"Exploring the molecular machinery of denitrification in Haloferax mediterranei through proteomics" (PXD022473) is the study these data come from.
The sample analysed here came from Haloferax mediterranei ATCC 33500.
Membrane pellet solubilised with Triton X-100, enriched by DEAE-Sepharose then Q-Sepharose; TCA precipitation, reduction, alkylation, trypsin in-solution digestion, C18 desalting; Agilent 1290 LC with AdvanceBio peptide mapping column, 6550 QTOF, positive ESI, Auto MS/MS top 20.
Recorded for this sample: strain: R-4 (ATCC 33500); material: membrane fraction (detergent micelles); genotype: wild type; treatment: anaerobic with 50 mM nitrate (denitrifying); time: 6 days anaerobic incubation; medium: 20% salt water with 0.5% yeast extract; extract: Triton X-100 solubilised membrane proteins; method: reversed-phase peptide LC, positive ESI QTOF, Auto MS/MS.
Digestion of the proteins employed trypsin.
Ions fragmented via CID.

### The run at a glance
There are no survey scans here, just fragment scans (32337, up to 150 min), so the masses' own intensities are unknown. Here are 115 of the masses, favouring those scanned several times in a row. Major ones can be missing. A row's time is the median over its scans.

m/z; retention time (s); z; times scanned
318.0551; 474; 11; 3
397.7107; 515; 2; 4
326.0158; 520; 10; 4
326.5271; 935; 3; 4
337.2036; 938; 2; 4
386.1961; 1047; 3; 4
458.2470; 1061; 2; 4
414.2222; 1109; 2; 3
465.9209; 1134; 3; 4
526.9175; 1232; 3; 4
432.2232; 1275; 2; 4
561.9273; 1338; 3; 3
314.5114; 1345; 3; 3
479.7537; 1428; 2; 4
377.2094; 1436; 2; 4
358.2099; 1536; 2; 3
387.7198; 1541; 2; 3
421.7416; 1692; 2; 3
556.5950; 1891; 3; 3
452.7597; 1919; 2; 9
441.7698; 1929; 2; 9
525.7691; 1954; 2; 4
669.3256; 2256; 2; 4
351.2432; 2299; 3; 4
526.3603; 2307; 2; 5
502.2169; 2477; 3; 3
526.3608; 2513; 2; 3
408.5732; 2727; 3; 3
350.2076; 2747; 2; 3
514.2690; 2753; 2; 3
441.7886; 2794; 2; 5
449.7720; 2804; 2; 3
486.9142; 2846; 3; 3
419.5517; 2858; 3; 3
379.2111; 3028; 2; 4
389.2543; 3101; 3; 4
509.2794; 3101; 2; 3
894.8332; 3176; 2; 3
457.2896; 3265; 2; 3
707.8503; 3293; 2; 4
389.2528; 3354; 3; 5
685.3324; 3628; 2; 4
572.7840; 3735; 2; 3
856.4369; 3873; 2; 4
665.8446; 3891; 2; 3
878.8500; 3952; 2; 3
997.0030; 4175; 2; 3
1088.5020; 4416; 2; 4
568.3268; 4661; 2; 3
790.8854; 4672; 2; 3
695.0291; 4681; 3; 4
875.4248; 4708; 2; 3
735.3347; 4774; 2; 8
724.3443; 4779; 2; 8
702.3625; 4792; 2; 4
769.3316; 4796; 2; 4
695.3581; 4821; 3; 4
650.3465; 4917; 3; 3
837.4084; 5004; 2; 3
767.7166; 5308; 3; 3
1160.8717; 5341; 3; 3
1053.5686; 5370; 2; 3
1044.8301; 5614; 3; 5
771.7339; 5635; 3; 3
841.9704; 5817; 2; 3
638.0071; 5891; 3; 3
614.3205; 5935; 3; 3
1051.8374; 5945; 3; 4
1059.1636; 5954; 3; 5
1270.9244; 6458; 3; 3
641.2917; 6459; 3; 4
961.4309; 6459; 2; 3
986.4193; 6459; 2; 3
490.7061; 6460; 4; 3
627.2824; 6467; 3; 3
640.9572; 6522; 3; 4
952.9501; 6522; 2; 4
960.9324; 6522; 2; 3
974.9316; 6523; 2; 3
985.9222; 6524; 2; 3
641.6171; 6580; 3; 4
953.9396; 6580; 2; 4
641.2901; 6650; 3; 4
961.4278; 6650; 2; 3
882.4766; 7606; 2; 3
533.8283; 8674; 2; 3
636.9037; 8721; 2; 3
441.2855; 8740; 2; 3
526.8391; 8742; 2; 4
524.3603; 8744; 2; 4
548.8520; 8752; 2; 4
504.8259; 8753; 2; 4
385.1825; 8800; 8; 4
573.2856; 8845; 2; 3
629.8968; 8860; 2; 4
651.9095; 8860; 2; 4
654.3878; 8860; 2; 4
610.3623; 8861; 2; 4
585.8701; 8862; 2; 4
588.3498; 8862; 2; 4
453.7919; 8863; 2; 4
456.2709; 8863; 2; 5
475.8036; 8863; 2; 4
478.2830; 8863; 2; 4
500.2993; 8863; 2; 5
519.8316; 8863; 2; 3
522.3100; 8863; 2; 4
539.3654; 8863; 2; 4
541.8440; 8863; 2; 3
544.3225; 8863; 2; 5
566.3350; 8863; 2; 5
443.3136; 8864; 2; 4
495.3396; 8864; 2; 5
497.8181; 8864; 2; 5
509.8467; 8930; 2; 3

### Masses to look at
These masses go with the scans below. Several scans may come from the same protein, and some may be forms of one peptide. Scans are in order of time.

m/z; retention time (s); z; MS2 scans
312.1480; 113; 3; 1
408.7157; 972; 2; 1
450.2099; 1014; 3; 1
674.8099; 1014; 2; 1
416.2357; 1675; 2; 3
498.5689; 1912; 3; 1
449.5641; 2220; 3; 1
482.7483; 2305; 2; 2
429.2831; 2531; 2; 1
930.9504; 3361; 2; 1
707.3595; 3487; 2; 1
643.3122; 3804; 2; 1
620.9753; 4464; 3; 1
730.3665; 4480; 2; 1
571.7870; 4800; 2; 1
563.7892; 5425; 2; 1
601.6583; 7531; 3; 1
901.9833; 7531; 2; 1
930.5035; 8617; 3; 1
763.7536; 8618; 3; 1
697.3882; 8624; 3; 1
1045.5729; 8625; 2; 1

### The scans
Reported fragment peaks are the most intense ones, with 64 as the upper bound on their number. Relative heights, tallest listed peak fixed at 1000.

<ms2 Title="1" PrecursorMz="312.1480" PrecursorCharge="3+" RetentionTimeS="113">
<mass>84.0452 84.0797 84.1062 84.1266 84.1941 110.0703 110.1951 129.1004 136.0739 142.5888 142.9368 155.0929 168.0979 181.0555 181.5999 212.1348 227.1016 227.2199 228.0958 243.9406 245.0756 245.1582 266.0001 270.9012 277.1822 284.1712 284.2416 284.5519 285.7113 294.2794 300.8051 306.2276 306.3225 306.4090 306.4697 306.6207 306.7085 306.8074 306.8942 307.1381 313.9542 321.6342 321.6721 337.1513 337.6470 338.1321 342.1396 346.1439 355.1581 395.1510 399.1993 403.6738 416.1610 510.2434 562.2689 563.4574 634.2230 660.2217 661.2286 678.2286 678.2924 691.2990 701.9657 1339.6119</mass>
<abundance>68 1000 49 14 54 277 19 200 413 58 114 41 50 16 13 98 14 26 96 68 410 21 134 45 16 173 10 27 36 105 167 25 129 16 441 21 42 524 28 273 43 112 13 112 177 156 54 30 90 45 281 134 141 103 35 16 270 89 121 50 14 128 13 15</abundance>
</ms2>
Peaks accounted for: 284.1712 = y2 +HK, 142.5888 = y2²⁺, 399.1993 = y3 +D, 562.2689 = y4 +Y, 691.2990 = y5 +E, 403.6738 = y6²⁺ +D, 337.1513 = y5-H2O²⁺, 337.6470 = y5-NH3²⁺, 395.1510 = y6-NH3²⁺, 227.1016 = b2-NH3, 355.1581 = b3-H2O, 634.2230 = b5-NH3, 306.4697 = precursor-NH3³⁺, 84.0452 = immonium E-H2O, 84.0797 = immonium K-NH3, 110.0703 = immonium H, 136.0739 = immonium Y
Peptide call: KDEYDHK [99%]

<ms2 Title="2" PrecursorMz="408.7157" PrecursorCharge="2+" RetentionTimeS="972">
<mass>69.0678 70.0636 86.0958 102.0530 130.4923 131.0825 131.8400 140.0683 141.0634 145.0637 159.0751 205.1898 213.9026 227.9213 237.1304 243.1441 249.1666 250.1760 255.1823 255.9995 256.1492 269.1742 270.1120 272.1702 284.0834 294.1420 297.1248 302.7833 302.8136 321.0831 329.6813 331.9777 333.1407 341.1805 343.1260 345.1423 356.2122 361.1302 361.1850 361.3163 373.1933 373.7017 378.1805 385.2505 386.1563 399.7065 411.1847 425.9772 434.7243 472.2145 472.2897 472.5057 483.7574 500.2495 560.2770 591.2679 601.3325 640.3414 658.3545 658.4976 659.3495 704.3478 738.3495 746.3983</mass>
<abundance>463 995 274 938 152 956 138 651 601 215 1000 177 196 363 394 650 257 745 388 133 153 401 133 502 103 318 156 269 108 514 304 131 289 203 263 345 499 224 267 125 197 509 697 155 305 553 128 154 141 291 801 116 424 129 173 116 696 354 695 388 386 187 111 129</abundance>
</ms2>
Peaks accounted for: 272.1702 = y2 +PR, 472.2897 = y4 +SI, 601.3325 = y5 +E, 658.3545 = y6 +G, 329.6813 = y6²⁺, 373.1933 = y7²⁺ +S, 159.0751 = b2 +AS, 345.1423 = b4 +GE, 640.3414 = y6-H2O, 141.0634 = b2-H2O, 131.0825 = a2, 399.7065 = precursor-H2O²⁺, 70.0636 = immonium P, 86.0958 = immonium L/I
Peptide call: ASGESIPR [99%]

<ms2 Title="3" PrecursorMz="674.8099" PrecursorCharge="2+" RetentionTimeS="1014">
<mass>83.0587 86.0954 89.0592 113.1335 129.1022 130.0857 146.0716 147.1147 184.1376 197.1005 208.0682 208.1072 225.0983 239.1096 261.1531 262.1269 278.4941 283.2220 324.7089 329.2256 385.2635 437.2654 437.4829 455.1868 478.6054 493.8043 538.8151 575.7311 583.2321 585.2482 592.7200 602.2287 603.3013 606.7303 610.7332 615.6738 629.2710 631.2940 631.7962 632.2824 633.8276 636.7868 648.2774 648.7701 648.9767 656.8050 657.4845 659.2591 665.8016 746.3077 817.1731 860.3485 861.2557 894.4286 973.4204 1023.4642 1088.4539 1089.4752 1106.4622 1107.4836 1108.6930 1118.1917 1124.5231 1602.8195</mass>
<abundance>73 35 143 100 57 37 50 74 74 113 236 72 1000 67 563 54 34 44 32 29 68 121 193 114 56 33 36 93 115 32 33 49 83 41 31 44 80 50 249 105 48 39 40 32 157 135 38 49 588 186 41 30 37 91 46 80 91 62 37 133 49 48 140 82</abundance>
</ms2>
Peaks accounted for: 147.1147 = y1 +K, 261.1531 = y2 +N, 603.3013 = y5 +NLD, 894.4286 = y7 +QY, 1023.4642 = y8 +E, 1124.5231 = y9 +T, 631.2940 = y10²⁺ +H, 225.0983 = b2 +SH, 455.1868 = b4 +TE, 746.3077 = b6 +QY, 860.3485 = b7 +N, 973.4204 = b8 +L, 1088.4539 = b9 +D, 129.1022 = y1-H2O, 130.0857 = y1-NH3, 1107.4836 = y9-NH3, 197.1005 = a2, 665.8016 = precursor-H2O²⁺, 86.0954 = immonium L/I
Peptide call: SHTEQYNLDNK [99%]

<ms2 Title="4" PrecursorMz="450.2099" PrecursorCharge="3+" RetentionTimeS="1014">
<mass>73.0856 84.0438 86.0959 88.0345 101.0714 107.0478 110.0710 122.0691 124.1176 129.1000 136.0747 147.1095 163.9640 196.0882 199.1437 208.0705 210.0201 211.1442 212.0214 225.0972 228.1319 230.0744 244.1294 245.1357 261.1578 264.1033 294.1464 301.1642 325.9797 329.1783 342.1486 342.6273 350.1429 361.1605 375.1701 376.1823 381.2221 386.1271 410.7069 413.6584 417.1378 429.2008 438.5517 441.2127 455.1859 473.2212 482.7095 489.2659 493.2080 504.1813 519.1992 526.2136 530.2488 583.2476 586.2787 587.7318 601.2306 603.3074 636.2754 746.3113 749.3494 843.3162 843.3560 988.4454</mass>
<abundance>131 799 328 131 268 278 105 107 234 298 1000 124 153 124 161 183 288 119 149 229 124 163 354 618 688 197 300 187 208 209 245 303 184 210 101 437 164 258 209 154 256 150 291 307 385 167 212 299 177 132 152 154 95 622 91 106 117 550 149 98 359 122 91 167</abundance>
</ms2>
Same neutral mass as scan 3, at another charge and at about the same time. Shared peaks include scan 3's b2, b4, b6, y2 and y5.
Peaks accounted for: 261.1578 = y2 +NK, 376.1823 = y3 +D, 489.2659 = y4 +L, 245.1357 = y4²⁺, 603.3074 = y5 +N, 225.0972 = b2 +SH, 455.1859 = b4 +TE, 583.2476 = b5 +Q, 746.3113 = b6 +Y, 244.1294 = y2-NH3, 586.2787 = y5-NH3, 749.3494 = y6-NH3, 375.1701 = y6-NH3²⁺, 843.3162 = b7-NH3, 228.1319 = NL internal, 230.0744 = DN internal, 84.0438 = immonium E-H2O, 86.0959 = immonium L/I, 101.0714 = immonium Q, 110.0710 = immonium H, 136.0747 = immonium Y
Peptide call: SHTEQYNLDNK [99%]

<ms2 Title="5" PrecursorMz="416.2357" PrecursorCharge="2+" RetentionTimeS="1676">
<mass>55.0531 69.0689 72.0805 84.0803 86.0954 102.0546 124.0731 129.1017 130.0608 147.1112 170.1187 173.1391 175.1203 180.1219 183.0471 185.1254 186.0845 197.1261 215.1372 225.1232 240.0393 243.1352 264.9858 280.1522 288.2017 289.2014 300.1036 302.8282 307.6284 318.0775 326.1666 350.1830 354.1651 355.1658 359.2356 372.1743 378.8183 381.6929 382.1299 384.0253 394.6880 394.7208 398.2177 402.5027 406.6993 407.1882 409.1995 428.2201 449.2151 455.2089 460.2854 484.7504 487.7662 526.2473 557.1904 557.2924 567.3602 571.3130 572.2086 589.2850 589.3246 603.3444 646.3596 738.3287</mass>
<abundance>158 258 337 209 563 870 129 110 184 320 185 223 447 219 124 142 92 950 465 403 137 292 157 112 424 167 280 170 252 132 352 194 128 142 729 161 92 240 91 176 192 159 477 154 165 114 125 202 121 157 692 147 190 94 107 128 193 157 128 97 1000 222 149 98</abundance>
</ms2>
Peaks accounted for: 175.1203 = y1 +R, 288.2017 = y2 +I, 359.2356 = y3 +A, 460.2854 = y4 +T, 589.3246 = y5 +E, 243.1352 = b2 +EL, 372.1743 = b3 +E, 571.3130 = y5-H2O, 225.1232 = b2-H2O, 354.1651 = b3-H2O, 455.2089 = b4-H2O, 526.2473 = b5-H2O, 102.0546 = a1, 215.1372 = a2, 185.1254 = AI internal, 86.0954 = immonium L/I
Peptide call: ELETAIR [90%]

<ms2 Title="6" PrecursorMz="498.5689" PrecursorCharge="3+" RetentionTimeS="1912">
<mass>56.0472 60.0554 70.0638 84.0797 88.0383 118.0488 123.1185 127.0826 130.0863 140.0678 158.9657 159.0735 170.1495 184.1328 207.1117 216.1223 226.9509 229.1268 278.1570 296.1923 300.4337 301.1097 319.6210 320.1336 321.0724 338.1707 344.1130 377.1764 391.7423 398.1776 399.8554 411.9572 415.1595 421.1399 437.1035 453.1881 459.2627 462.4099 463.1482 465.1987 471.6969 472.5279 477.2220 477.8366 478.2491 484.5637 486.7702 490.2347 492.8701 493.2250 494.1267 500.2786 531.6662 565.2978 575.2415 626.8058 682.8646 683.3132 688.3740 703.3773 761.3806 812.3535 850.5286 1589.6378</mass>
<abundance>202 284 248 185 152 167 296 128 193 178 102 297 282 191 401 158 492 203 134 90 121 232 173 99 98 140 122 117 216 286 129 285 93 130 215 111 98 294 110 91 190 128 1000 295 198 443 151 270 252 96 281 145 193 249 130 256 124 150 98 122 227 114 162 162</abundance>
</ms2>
Peaks accounted for: none
Peptide call: unassigned

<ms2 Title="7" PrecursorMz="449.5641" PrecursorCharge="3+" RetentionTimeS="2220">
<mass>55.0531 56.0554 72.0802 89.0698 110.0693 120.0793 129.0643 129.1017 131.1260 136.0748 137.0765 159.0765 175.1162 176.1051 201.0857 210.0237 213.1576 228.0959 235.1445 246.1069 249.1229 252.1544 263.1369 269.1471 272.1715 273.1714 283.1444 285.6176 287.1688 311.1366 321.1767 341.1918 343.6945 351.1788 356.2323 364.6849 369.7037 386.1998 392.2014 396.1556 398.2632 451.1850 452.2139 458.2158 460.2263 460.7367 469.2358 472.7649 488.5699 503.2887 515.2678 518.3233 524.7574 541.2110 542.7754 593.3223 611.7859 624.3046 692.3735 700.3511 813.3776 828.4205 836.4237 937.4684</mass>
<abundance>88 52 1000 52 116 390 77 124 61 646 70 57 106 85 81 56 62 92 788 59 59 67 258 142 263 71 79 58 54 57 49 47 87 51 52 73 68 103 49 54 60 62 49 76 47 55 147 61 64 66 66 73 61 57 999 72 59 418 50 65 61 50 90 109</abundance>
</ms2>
Peaks accounted for: 175.1162 = y1 +R, 272.1715 = y2 +P, 692.3735 = y5 +YKE, 836.4237 = y7 +GS, 937.4684 = y8 +T, 469.2358 = y8²⁺, 542.7754 = y9²⁺ +F, 624.3046 = y10²⁺ +Y, 263.1369 = b2 +VY, 460.2263 = y8-H2O²⁺, 392.2014 = b3-H2O, 235.1445 = a2, 159.0765 = TG internal, 228.0959 = TGS-H2O internal, 246.1069 = TGS internal, 249.1229 = FT internal, 283.1444 = YF-CO internal, 311.1366 = YF internal, 72.0802 = immonium V, 120.0793 = immonium F, 136.0748 = immonium Y, 137.0765 = immonium Y 13C
Peptide call: VYFTGSYKEPR [99%]

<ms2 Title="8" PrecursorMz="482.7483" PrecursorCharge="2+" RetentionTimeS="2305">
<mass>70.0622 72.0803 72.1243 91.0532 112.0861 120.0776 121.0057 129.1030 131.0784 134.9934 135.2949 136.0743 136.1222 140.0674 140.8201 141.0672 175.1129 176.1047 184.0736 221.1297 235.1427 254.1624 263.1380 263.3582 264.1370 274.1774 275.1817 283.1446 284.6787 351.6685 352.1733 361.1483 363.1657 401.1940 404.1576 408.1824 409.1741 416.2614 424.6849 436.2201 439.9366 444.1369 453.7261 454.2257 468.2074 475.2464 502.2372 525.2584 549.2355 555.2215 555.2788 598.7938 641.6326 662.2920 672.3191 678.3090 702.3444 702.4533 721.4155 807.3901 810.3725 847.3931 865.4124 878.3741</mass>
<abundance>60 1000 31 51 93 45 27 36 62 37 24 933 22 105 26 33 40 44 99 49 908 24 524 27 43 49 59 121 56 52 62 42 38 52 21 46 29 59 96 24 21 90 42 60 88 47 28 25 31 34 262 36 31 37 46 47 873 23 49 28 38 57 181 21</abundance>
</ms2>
Compared with scan 7, this peptide measures about 382.19 Da lighter. The peaks in common include that scan's b2. Moved by the same mass: scan 7's y7 to 454.2257 (y4 here), y8 to 555.2788 (y5 here).
Peaks accounted for: 454.2257 = y4, 555.2788 = y5 +T, 702.3444 = y6 +F, 865.4124 = y7 +Y, 263.1380 = b2 +VY, 129.1030 = y1-H2O, 436.2201 = y4-H2O, 847.3931 = y7-H2O, 235.1427 = a2, 409.1741 = TGSY internal, 72.0803 = immonium V, 136.0743 = immonium Y
Peptide call: VYFTGSYK [90%]

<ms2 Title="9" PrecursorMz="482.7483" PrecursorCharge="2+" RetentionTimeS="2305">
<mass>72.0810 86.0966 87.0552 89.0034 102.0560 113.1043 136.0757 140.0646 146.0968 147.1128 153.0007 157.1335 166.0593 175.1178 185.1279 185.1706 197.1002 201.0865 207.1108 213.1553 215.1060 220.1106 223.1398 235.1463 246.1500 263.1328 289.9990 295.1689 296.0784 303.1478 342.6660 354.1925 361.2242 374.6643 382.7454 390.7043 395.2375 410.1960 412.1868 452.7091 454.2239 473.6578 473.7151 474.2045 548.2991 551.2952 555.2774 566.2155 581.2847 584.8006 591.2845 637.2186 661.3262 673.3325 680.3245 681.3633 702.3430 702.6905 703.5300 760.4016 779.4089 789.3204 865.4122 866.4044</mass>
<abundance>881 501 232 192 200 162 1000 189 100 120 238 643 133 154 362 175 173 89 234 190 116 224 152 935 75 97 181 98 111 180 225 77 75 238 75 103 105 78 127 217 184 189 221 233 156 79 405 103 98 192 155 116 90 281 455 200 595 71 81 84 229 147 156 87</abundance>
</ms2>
Same precursor as scan 8 and at about the same time. The peaks in common include that scan's y4, y5, y6 and y7.
Peaks accounted for: 147.1128 = y1 +K, 454.2239 = y4 +GSY, 555.2774 = y5 +T, 702.3430 = y6 +F, 865.4122 = y7 +Y, 342.6660 = y6-H2O²⁺, 235.1463 = a2, 412.1868 = YFT internal, 72.0810 = immonium V, 136.0757 = immonium Y
Peptide call: VYFTGSYK [90%]

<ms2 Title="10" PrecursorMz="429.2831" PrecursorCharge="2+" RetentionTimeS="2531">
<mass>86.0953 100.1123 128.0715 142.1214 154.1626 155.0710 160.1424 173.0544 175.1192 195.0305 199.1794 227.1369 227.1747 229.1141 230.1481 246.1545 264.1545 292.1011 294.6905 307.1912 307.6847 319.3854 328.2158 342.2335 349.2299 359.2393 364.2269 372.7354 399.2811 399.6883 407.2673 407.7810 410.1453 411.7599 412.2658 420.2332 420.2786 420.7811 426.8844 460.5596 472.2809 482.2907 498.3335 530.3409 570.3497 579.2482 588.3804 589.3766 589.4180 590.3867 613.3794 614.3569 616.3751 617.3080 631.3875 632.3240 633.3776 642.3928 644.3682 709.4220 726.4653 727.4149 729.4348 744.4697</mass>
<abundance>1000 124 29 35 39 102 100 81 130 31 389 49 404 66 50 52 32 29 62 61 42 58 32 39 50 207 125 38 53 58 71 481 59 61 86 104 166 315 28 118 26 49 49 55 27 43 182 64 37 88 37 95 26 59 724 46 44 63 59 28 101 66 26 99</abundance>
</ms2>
Peaks accounted for: 175.1192 = y1 +R, 246.1545 = y2 +A, 359.2393 = y3 +L, 530.3409 = y4 +K(+43.01), 631.3875 = y5 +T, 744.4697 = y6 +L, 372.7354 = y6²⁺, 227.1747 = b2 +LL, 613.3794 = y5-H2O, 614.3569 = y5-NH3, 307.1912 = y5-H2O²⁺, 307.6847 = y5-NH3²⁺, 726.4653 = y6-H2O, 364.2269 = y6-NH3²⁺, 482.2907 = b4-NH3, 199.1794 = a2, 420.2786 = precursor-H2O²⁺, 86.0953 = immonium L/I
Peptide call: LLTK(+43.01)LAR [90%]

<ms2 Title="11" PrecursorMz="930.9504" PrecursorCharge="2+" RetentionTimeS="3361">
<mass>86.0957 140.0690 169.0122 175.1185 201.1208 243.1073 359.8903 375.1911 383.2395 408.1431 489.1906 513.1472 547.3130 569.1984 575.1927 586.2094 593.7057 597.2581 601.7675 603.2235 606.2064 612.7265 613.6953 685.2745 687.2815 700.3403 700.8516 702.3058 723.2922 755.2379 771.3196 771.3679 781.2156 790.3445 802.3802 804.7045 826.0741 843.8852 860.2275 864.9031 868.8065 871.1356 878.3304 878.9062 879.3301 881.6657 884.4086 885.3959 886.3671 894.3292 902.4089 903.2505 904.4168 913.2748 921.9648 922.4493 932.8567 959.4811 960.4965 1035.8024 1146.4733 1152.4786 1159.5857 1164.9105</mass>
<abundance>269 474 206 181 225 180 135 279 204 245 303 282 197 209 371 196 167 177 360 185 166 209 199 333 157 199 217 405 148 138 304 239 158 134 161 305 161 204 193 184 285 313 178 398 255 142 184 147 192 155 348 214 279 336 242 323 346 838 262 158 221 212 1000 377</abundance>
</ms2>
Peaks accounted for: 175.1185 = y1 +R, 547.3130 = y5, 959.4811 = y9, 1159.5857 = y11 +SL, 489.1906 = b6, 603.2235 = b7 +N, 702.3058 = b8 +V, 902.4089 = b10 +SL, 878.9062 = y18-NH3²⁺, 586.2094 = b7-NH3, 685.2745 = b8-NH3, 771.3196 = b9-H2O, 884.4086 = b10-H2O, 885.3959 = b10-NH3, 922.4493 = precursor-NH3²⁺, 86.0957 = immonium L/I
Peptide call: SDGGTANVSLPEDASLATR [90%]

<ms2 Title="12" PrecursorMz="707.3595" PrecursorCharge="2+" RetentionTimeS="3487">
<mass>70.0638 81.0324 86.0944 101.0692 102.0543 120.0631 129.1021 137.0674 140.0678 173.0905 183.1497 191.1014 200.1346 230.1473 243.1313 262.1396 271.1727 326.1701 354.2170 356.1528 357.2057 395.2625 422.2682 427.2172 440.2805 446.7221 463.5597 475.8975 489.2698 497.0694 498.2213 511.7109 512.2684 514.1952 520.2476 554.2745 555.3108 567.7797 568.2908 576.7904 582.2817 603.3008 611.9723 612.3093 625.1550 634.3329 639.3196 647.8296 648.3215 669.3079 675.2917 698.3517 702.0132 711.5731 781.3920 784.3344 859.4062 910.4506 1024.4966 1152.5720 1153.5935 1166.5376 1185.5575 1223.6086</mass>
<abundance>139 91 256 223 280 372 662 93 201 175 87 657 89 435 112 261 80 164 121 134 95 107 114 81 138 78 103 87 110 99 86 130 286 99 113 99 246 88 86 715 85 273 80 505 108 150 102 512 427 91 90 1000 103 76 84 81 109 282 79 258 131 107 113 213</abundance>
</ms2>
Peaks accounted for: 120.0631 = y1 +T, 191.1014 = y2 +A, 262.1396 = y3 +A, 859.4062 = y8, 230.1473 = b2 +KT, 440.2805 = b4 +PI, 555.3108 = b5 +D, 781.3920 = b7 +PE, 910.4506 = b8 +E, 512.2684 = b9²⁺ +L, 1152.5720 = b10 +E, 576.7904 = b10²⁺, 1223.6086 = b11 +A, 612.3093 = b11²⁺, 647.8296 = b12²⁺ +A, 102.0543 = y1-H2O, 173.0905 = y2-H2O, 1166.5376 = y11-H2O, 422.2682 = b4-H2O, 446.7221 = b8-H2O²⁺, 567.7797 = b10-H2O²⁺, 603.3008 = b11-H2O²⁺, 639.3196 = b12-NH3²⁺, 698.3517 = precursor-H2O²⁺, 243.1313 = EL internal, 326.1701 = PID internal, 427.2172 = TPID internal, 669.3079 = PEELEA internal, 70.0638 = immonium P, 86.0944 = immonium L/I
Peptide call: KTPIDPEELEAAT [99%]

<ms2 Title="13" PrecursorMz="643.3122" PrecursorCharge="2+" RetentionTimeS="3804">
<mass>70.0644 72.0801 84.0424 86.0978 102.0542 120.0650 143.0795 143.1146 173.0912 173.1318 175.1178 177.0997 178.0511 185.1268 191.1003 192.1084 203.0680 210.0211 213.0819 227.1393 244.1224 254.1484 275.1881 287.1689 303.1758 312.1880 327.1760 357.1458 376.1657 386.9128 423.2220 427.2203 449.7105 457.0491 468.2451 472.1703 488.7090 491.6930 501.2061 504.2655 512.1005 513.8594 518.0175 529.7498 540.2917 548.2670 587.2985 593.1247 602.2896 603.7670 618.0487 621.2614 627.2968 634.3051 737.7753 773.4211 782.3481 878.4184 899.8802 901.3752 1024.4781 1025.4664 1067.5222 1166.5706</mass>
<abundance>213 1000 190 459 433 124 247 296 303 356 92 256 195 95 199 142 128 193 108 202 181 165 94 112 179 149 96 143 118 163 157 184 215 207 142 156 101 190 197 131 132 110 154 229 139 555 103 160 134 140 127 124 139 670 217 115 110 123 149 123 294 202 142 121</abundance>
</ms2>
Against scan 12, this peptide measures about 128.09 Da lighter. The peaks in common include scan 12's y1 and y2. Shifted by that mass: scan 12's b4 to 312.1880 (b3 here), b5 to 427.2203 (b4 here), b8 to 782.3481 (b7 here), b10 to 1024.4781 (b9 here).
Peaks accounted for: 120.0650 = y1 +T, 191.1003 = y2 +A, 504.2655 = y5 +LEA, 312.1880 = b3 +TPI, 427.2203 = b4 +D, 782.3481 = b7 +PEE, 1024.4781 = b9 +LE, 1166.5706 = b11 +AA, 102.0542 = y1-H2O, 173.0912 = y2-H2O, 634.3051 = precursor-H2O²⁺, 423.2220 = PIDP internal, 70.0644 = immonium P, 86.0978 = immonium L/I
Peptide call: TPIDPEELEAAT [99%]

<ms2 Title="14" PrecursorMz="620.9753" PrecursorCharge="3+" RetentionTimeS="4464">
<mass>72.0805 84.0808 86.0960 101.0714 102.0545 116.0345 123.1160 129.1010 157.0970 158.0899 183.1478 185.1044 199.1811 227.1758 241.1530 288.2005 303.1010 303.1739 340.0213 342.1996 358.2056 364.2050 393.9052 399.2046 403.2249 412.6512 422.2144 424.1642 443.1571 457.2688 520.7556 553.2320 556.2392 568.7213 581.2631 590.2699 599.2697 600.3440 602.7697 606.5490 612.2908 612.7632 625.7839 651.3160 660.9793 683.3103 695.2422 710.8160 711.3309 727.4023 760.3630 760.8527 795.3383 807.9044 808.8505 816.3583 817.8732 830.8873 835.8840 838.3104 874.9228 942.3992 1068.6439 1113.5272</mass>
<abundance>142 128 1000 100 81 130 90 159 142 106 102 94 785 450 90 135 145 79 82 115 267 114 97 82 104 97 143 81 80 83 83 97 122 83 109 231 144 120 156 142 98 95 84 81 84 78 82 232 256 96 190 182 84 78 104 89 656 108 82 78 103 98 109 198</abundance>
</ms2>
Peaks accounted for: 942.3992 = y7, 710.8160 = y13²⁺, 760.3630 = y14²⁺ +V, 817.8732 = y15²⁺ +D, 227.1758 = b2 +LL, 342.1996 = b3 +D, 158.0899 = y1-NH3, 199.1811 = a2, 72.0805 = immonium V, 86.0960 = immonium L/I, 102.0545 = immonium E
Peptide call: LLDVGGGHGLYAMELC(+57.02)R [90%]

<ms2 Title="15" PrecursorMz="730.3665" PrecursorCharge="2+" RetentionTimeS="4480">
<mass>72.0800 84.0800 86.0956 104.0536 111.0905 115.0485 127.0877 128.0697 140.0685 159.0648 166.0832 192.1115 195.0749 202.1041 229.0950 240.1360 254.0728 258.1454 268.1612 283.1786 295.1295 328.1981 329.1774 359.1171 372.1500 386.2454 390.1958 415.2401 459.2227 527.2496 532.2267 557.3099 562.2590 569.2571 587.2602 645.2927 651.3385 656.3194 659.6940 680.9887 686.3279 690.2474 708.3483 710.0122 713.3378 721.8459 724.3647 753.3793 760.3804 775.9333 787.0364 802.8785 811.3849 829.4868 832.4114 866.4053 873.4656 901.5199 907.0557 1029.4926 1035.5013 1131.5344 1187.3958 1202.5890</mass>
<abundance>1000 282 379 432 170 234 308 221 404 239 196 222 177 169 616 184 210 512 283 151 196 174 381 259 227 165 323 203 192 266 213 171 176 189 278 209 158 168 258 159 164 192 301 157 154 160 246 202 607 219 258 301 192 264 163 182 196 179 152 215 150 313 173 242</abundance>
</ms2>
Peaks accounted for: 390.1958 = y4, 760.3804 = y8, 873.4656 = y9 +I, 1131.5344 = y11 +EE, 1202.5890 = y12 +A, 651.3385 = y13²⁺ +V, 258.1454 = b3 +SAV, 329.1774 = b4 +A, 587.2602 = b6 +EE, 240.1360 = b3-H2O, 569.2571 = b6-H2O, 753.3793 = b8-H2O, 721.8459 = precursor-NH3²⁺, 72.0800 = immonium V, 84.0800 = immonium K-NH3, 86.0956 = immonium L/I
Peptide call: SAVAEEIADLAGDAK [90%]

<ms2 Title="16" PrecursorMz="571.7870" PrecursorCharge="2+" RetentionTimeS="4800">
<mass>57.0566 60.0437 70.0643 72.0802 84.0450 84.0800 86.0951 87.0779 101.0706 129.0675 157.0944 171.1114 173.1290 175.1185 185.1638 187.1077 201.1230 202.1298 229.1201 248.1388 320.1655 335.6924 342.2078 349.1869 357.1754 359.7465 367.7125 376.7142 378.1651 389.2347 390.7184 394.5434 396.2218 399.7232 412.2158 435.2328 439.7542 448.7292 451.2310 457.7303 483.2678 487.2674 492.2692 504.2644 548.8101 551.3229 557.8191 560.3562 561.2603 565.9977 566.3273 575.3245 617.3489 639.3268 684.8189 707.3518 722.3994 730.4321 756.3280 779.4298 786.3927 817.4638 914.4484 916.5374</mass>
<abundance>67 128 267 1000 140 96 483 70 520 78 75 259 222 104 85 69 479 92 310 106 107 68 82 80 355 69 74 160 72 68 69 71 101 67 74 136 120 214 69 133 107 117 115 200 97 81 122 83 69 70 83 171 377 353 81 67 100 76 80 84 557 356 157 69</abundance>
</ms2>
Peaks accounted for: 175.1185 = y1 +R, 435.2328 = y3 +M(+15.99)L, 639.3268 = y5 +GF, 320.1655 = y5²⁺, 786.3927 = y6 +F, 914.4484 = y7 +Q, 457.7303 = y7²⁺, 229.1201 = b2 +DL, 357.1754 = b3 +Q, 561.2603 = b5 +FG, 575.3245 = y5-CH4SO, 722.3994 = y6-CH4SO, 201.1230 = a2, 84.0450 = immonium Q-NH3, 86.0951 = immonium L/I, 101.0706 = immonium Q
Peptide call: DLQFGFM(+15.99)LR [99%]

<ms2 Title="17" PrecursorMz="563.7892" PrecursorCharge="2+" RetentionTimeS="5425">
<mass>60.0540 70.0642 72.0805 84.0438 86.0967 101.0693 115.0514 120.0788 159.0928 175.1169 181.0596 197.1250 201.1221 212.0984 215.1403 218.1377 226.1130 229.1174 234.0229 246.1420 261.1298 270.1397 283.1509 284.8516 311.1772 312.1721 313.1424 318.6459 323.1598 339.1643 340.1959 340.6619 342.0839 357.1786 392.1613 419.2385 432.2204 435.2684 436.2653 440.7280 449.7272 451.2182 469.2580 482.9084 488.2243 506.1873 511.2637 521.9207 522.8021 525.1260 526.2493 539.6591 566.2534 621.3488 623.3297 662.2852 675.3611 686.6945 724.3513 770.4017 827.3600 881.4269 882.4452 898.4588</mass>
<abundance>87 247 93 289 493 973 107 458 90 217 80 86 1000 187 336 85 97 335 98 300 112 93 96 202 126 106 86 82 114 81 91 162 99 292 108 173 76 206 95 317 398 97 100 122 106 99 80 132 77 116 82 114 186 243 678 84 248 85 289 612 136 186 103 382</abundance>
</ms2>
Against scan 16, the neutral mass is about 16.00 Da lighter. The peaks in common include scan 16's b2, b3 and y1. Moved by the same mass, divided by the ion's charge: scan 16's y3 to 419.2385, y5 to 623.3297, y5²⁺ to 312.1721, y6 to 770.4017, y7 to 898.4588.
Peaks accounted for: 175.1169 = y1 +R, 419.2385 = y3 +ML, 623.3297 = y5 +GF, 312.1721 = y5²⁺, 770.4017 = y6 +F, 898.4588 = y7 +Q, 449.7272 = y7²⁺, 229.1174 = b2 +DL, 357.1786 = b3 +Q, 881.4269 = y7-NH3, 339.1643 = b3-H2O, 201.1221 = a2, 84.0438 = immonium Q-NH3, 86.0967 = immonium L/I, 101.0693 = immonium Q, 120.0788 = immonium F
Peptide call: DLQFGFMLR [99%]

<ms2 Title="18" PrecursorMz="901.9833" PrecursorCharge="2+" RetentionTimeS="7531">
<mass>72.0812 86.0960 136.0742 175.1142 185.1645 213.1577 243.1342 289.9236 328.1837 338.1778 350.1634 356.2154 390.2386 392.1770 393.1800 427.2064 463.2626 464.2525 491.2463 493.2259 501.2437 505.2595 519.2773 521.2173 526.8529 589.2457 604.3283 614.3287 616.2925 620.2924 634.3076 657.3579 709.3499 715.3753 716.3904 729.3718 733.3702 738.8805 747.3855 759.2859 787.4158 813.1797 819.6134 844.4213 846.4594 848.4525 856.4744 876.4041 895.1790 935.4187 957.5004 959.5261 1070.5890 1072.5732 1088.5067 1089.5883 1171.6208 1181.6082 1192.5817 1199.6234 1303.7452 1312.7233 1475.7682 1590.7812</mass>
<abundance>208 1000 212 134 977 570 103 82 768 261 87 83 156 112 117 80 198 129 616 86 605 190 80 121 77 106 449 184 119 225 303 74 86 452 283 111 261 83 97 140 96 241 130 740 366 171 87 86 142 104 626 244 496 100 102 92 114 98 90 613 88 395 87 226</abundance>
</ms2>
Peaks accounted for: 338.1778 = y2 +YR, 501.2437 = y3 +Y, 614.3287 = y4 +L, 715.3753 = y5 +T, 844.4213 = y6 +E, 957.5004 = y7 +L, 1070.5890 = y8 +L, 1199.6234 = y9 +E, 1312.7233 = y10 +L, 1475.7682 = y11 +Y, 1590.7812 = y12 +D, 213.1577 = b2 +IV, 328.1837 = b3 +D, 491.2463 = b4 +Y, 604.3283 = b5 +L, 733.3702 = b6 +E, 846.4594 = b7 +L, 959.5261 = b8 +L, 1181.6082 = y9-H2O, 729.3718 = y11-H2O²⁺, 1171.6208 = b10-H2O, 185.1645 = a2, 243.1342 = LE internal, 356.2154 = LEL internal, 392.1770 = DYL internal, 519.2773 = YLEL internal, 521.2173 = DYLE internal, 72.0812 = immonium V, 86.0960 = immonium L/I, 136.0742 = immonium Y
Peptide call: IVDYLELLETLYYR [99%]

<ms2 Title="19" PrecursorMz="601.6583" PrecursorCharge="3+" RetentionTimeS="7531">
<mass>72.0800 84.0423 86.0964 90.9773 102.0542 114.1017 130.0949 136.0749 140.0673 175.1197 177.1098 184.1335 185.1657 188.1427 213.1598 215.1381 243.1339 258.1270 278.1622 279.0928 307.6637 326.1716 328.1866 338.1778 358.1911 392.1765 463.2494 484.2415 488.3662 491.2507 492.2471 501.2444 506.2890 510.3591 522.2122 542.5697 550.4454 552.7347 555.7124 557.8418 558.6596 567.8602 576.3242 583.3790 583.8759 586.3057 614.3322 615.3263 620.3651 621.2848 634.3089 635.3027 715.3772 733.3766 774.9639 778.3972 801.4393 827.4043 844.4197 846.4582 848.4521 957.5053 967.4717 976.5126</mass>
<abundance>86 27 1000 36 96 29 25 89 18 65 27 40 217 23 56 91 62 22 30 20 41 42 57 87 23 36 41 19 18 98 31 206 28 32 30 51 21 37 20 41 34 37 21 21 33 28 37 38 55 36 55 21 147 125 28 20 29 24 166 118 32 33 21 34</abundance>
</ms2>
Same neutral mass as scan 18, in a different charge state and at about the same time. The peaks in common include that scan's b6, b7, y2, y3, y4, y5, y6 and y7.
Peaks accounted for: 175.1197 = y1 +R, 338.1778 = y2 +Y, 501.2444 = y3 +Y, 614.3322 = y4 +L, 307.6637 = y4²⁺, 715.3772 = y5 +T, 358.1911 = y5²⁺, 844.4197 = y6 +E, 957.5053 = y7 +L, 213.1598 = b2 +IV, 328.1866 = b3 +D, 491.2507 = b4 +Y, 733.3766 = b6 +LE, 846.4582 = b7 +L, 185.1657 = a2, 215.1381 = TL internal, 243.1339 = LE internal, 72.0800 = immonium V, 86.0964 = immonium L/I, 102.0542 = immonium E, 136.0749 = immonium Y
Peptide call: IVDYLELLETLYYR [99%]

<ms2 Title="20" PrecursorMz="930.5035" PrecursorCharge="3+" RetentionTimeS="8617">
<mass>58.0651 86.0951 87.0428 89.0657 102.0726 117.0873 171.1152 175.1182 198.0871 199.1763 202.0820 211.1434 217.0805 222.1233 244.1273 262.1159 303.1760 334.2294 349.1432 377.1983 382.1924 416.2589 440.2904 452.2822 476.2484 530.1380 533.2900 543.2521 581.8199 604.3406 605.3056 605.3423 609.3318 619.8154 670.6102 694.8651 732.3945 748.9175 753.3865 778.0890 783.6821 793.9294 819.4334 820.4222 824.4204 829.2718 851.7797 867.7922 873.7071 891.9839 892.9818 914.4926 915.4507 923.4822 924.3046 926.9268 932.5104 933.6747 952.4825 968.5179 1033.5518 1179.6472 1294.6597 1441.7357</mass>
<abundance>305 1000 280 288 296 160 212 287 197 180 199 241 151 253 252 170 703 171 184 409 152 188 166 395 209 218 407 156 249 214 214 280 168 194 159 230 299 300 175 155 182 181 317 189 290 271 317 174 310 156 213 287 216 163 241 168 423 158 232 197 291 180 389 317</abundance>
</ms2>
Peaks accounted for: 175.1182 = y1 +R, 303.1760 = y2 +Q, 416.2589 = y3 +L, 604.3406 = y5 +ST, 732.3945 = y6 +Q, 819.4334 = y7 +S, 932.5104 = y8 +L, 1033.5518 = y9 +T, 1294.6597 = y12 +GGF, 1441.7357 = y13 +F, 171.1152 = b2 +AV, 452.2822 = b5 +PLA, 824.4204 = b8 +GEW, 923.4822 = b9 +V, 914.4926 = y8-H2O, 581.8199 = y10-H2O²⁺, 262.1159 = FGG internal, 86.0951 = immonium L/I
Peptide call: AVPLAGEWVAQLLFGGFTLSQSTLQR [99%]

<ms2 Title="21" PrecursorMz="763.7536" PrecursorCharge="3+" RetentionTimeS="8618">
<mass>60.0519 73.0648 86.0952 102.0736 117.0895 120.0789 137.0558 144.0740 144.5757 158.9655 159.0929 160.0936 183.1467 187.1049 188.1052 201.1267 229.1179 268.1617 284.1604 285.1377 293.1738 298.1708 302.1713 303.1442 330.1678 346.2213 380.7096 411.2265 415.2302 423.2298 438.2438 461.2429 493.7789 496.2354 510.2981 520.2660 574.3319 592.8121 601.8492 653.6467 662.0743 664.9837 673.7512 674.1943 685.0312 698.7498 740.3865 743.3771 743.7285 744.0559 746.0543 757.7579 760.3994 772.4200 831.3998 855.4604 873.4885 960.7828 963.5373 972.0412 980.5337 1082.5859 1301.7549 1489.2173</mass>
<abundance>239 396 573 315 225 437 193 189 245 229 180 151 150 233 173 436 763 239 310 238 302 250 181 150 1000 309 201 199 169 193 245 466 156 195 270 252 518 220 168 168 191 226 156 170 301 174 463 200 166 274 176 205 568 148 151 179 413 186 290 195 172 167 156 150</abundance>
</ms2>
Peaks accounted for: 346.2213 = y2 +K(+43.01)R, 461.2429 = y3 +D, 574.3319 = y4 +L, 760.3994 = y5 +W, 380.7096 = y5²⁺, 873.4885 = y6 +I, 1301.7549 = y10, 980.5337 = y16²⁺, 229.1179 = b2 +DL, 330.1678 = b3 +T, 740.3865 = b7, 743.3771 = y5-NH3, 972.0412 = y16-NH3²⁺, 201.1267 = a2, 302.1713 = a3, 757.7579 = precursor-H2O³⁺, 411.2265 = PIEA internal, 86.0952 = immonium L/I, 120.0789 = immonium F, 159.0929 = immonium W
Peptide call: DLTPIEATFLTTLIWLDK(+43.01)R [90%]

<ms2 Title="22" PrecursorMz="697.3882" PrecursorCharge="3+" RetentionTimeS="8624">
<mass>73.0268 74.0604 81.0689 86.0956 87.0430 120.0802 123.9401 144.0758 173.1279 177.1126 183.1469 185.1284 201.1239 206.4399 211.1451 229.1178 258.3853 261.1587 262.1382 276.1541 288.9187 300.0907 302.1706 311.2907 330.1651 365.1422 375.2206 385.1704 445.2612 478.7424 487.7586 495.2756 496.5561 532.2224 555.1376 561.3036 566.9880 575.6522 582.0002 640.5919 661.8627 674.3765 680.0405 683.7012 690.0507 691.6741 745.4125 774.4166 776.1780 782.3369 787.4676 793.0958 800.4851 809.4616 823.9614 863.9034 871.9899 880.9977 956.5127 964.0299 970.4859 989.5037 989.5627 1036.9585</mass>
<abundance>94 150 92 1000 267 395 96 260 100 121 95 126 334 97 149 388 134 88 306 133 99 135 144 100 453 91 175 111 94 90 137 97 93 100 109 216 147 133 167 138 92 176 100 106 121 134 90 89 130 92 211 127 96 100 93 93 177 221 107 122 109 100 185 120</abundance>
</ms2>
Against scan 21, the neutral mass is about 199.10 Da lighter. Shared peaks include that scan's b2 and b3. Moved by the same mass, divided by the ion's charge: that scan's y5 to 561.3036 (y4 here), y6 to 674.3765 (y5 here), y16²⁺ to 880.9977 (y15²⁺ here).
Peaks accounted for: 74.0604 = y1²⁺ +K, 262.1382 = y2 +D, 375.2206 = y3 +L, 561.3036 = y4 +W, 674.3765 = y5 +I, 787.4676 = y6 +L, 989.5627 = y8 +TT, 880.9977 = y15²⁺, 229.1178 = b2 +DL, 330.1651 = b3 +T, 823.9614 = y14-NH3²⁺, 871.9899 = y15-H2O²⁺, 970.4859 = b9-H2O, 201.1239 = a2, 302.1706 = a3, 183.1469 = PI-CO internal, 211.1451 = PI internal, 261.1587 = FL internal, 86.0956 = immonium L/I, 120.0802 = immonium F
Peptide call: DLTPIEATFLTTLIWLDK [99%]

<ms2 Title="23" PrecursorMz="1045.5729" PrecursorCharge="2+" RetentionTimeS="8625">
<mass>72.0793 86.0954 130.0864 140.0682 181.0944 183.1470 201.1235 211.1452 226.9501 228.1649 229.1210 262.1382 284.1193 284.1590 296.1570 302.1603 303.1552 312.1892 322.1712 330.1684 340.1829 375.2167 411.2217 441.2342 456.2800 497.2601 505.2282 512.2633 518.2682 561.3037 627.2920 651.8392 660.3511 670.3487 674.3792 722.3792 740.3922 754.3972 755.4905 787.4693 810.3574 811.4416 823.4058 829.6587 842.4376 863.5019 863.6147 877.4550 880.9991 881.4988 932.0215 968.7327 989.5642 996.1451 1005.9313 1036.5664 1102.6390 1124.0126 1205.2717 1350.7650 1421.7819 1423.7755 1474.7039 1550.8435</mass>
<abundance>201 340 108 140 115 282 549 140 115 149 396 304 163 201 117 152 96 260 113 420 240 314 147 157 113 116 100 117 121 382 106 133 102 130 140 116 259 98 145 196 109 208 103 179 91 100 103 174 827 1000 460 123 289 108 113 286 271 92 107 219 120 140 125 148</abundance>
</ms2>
Same neutral mass as scan 22, at another charge and at about the same time. Shared peaks include scan 22's b3, y2, y3, y4, y5, y6, y8 and y15²⁺.
Peaks accounted for: 262.1382 = y2 +DK, 375.2167 = y3 +L, 561.3037 = y4 +W, 674.3792 = y5 +I, 787.4693 = y6 +L, 989.5642 = y8 +TT, 1102.6390 = y9 +L, 1350.7650 = y11 +TF, 1421.7819 = y12 +A, 1550.8435 = y13 +E, 880.9991 = y15²⁺ +PI, 229.1210 = b2 +DL, 330.1684 = b3 +T, 740.3922 = b7, 130.0864 = y1-NH3, 722.3792 = b7-H2O, 823.4058 = b8-H2O, 201.1235 = a2, 1036.5664 = precursor-H2O²⁺, 183.1470 = PI-CO internal, 211.1452 = PI internal, 312.1892 = LTP internal, 340.1829 = PIE internal, 411.2217 = PIEA internal, 441.2342 = TPIE internal, 86.0954 = immonium L/I, 881.4988 = y15²⁺ 13C
Peptide call: DLTPIEATFLTTLIWLDK [99%]

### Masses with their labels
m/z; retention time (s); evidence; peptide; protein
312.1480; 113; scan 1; KDEYDHK; petB
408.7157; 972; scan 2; ASGESIPR; atoE
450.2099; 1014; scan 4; SHTEQYNLDNK; petB
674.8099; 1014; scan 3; SHTEQYNLDNK; petB
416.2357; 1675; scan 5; ELETAIR; Methyltransferase (I3R9Q1)
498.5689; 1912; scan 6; not assigned; -
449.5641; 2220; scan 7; VYFTGSYKEPR; petB
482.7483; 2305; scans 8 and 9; VYFTGSYK; petB
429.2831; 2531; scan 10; LLTK(+43.01)LAR; atoE
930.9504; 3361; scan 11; SDGGTANVSLPEDASLATR; atoE
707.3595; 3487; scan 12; KTPIDPEELEAAT; atoE
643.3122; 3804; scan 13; TPIDPEELEAAT; atoE
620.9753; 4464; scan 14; LLDVGGGHGLYAMELC(+57.02)R; Methyltransferase (I3R9Q1)
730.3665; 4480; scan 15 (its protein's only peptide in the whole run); SAVAEEIADLAGDAK; Alkyl sulfatase-like hydrolase (I3R910) (rests on one peptide)
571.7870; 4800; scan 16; DLQFGFM(+15.99)LR; petB
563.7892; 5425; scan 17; DLQFGFMLR; petB
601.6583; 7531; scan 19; IVDYLELLETLYYR; petB
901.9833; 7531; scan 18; IVDYLELLETLYYR; petB
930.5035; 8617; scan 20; AVPLAGEWVAQLLFGGFTLSQSTLQR; petB
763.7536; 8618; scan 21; DLTPIEATFLTTLIWLDK(+43.01)R; petB
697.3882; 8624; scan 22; DLTPIEATFLTTLIWLDK; petB
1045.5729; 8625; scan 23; DLTPIEATFLTTLIWLDK; petB

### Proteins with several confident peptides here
- Scans 1, 3, 4, 7, 8, 9, 16, 17, 18, 19, 20, 21, 22 and 23: 9 peptides of Cytochrome B6 (petB, I3R2S4). These scans cover residues 6-12, 19-37, 40-53, 61-71, 124-132, 153-163 and 206-231 of its 264 residues.
- Scans 2, 10, 11, 12 and 13: 5 peptides of Short chain fatty acids transporter (atoE, I3R0K8). These scans cover residues 95-101, 229-241, 258-276 and 426-433 of its 491 residues.
- Scans 5 and 14: 2 peptides of Methyltransferase (HFX_5127, I3R9Q1). These scans cover residues 126-132 and 182-198 of its 350 residues.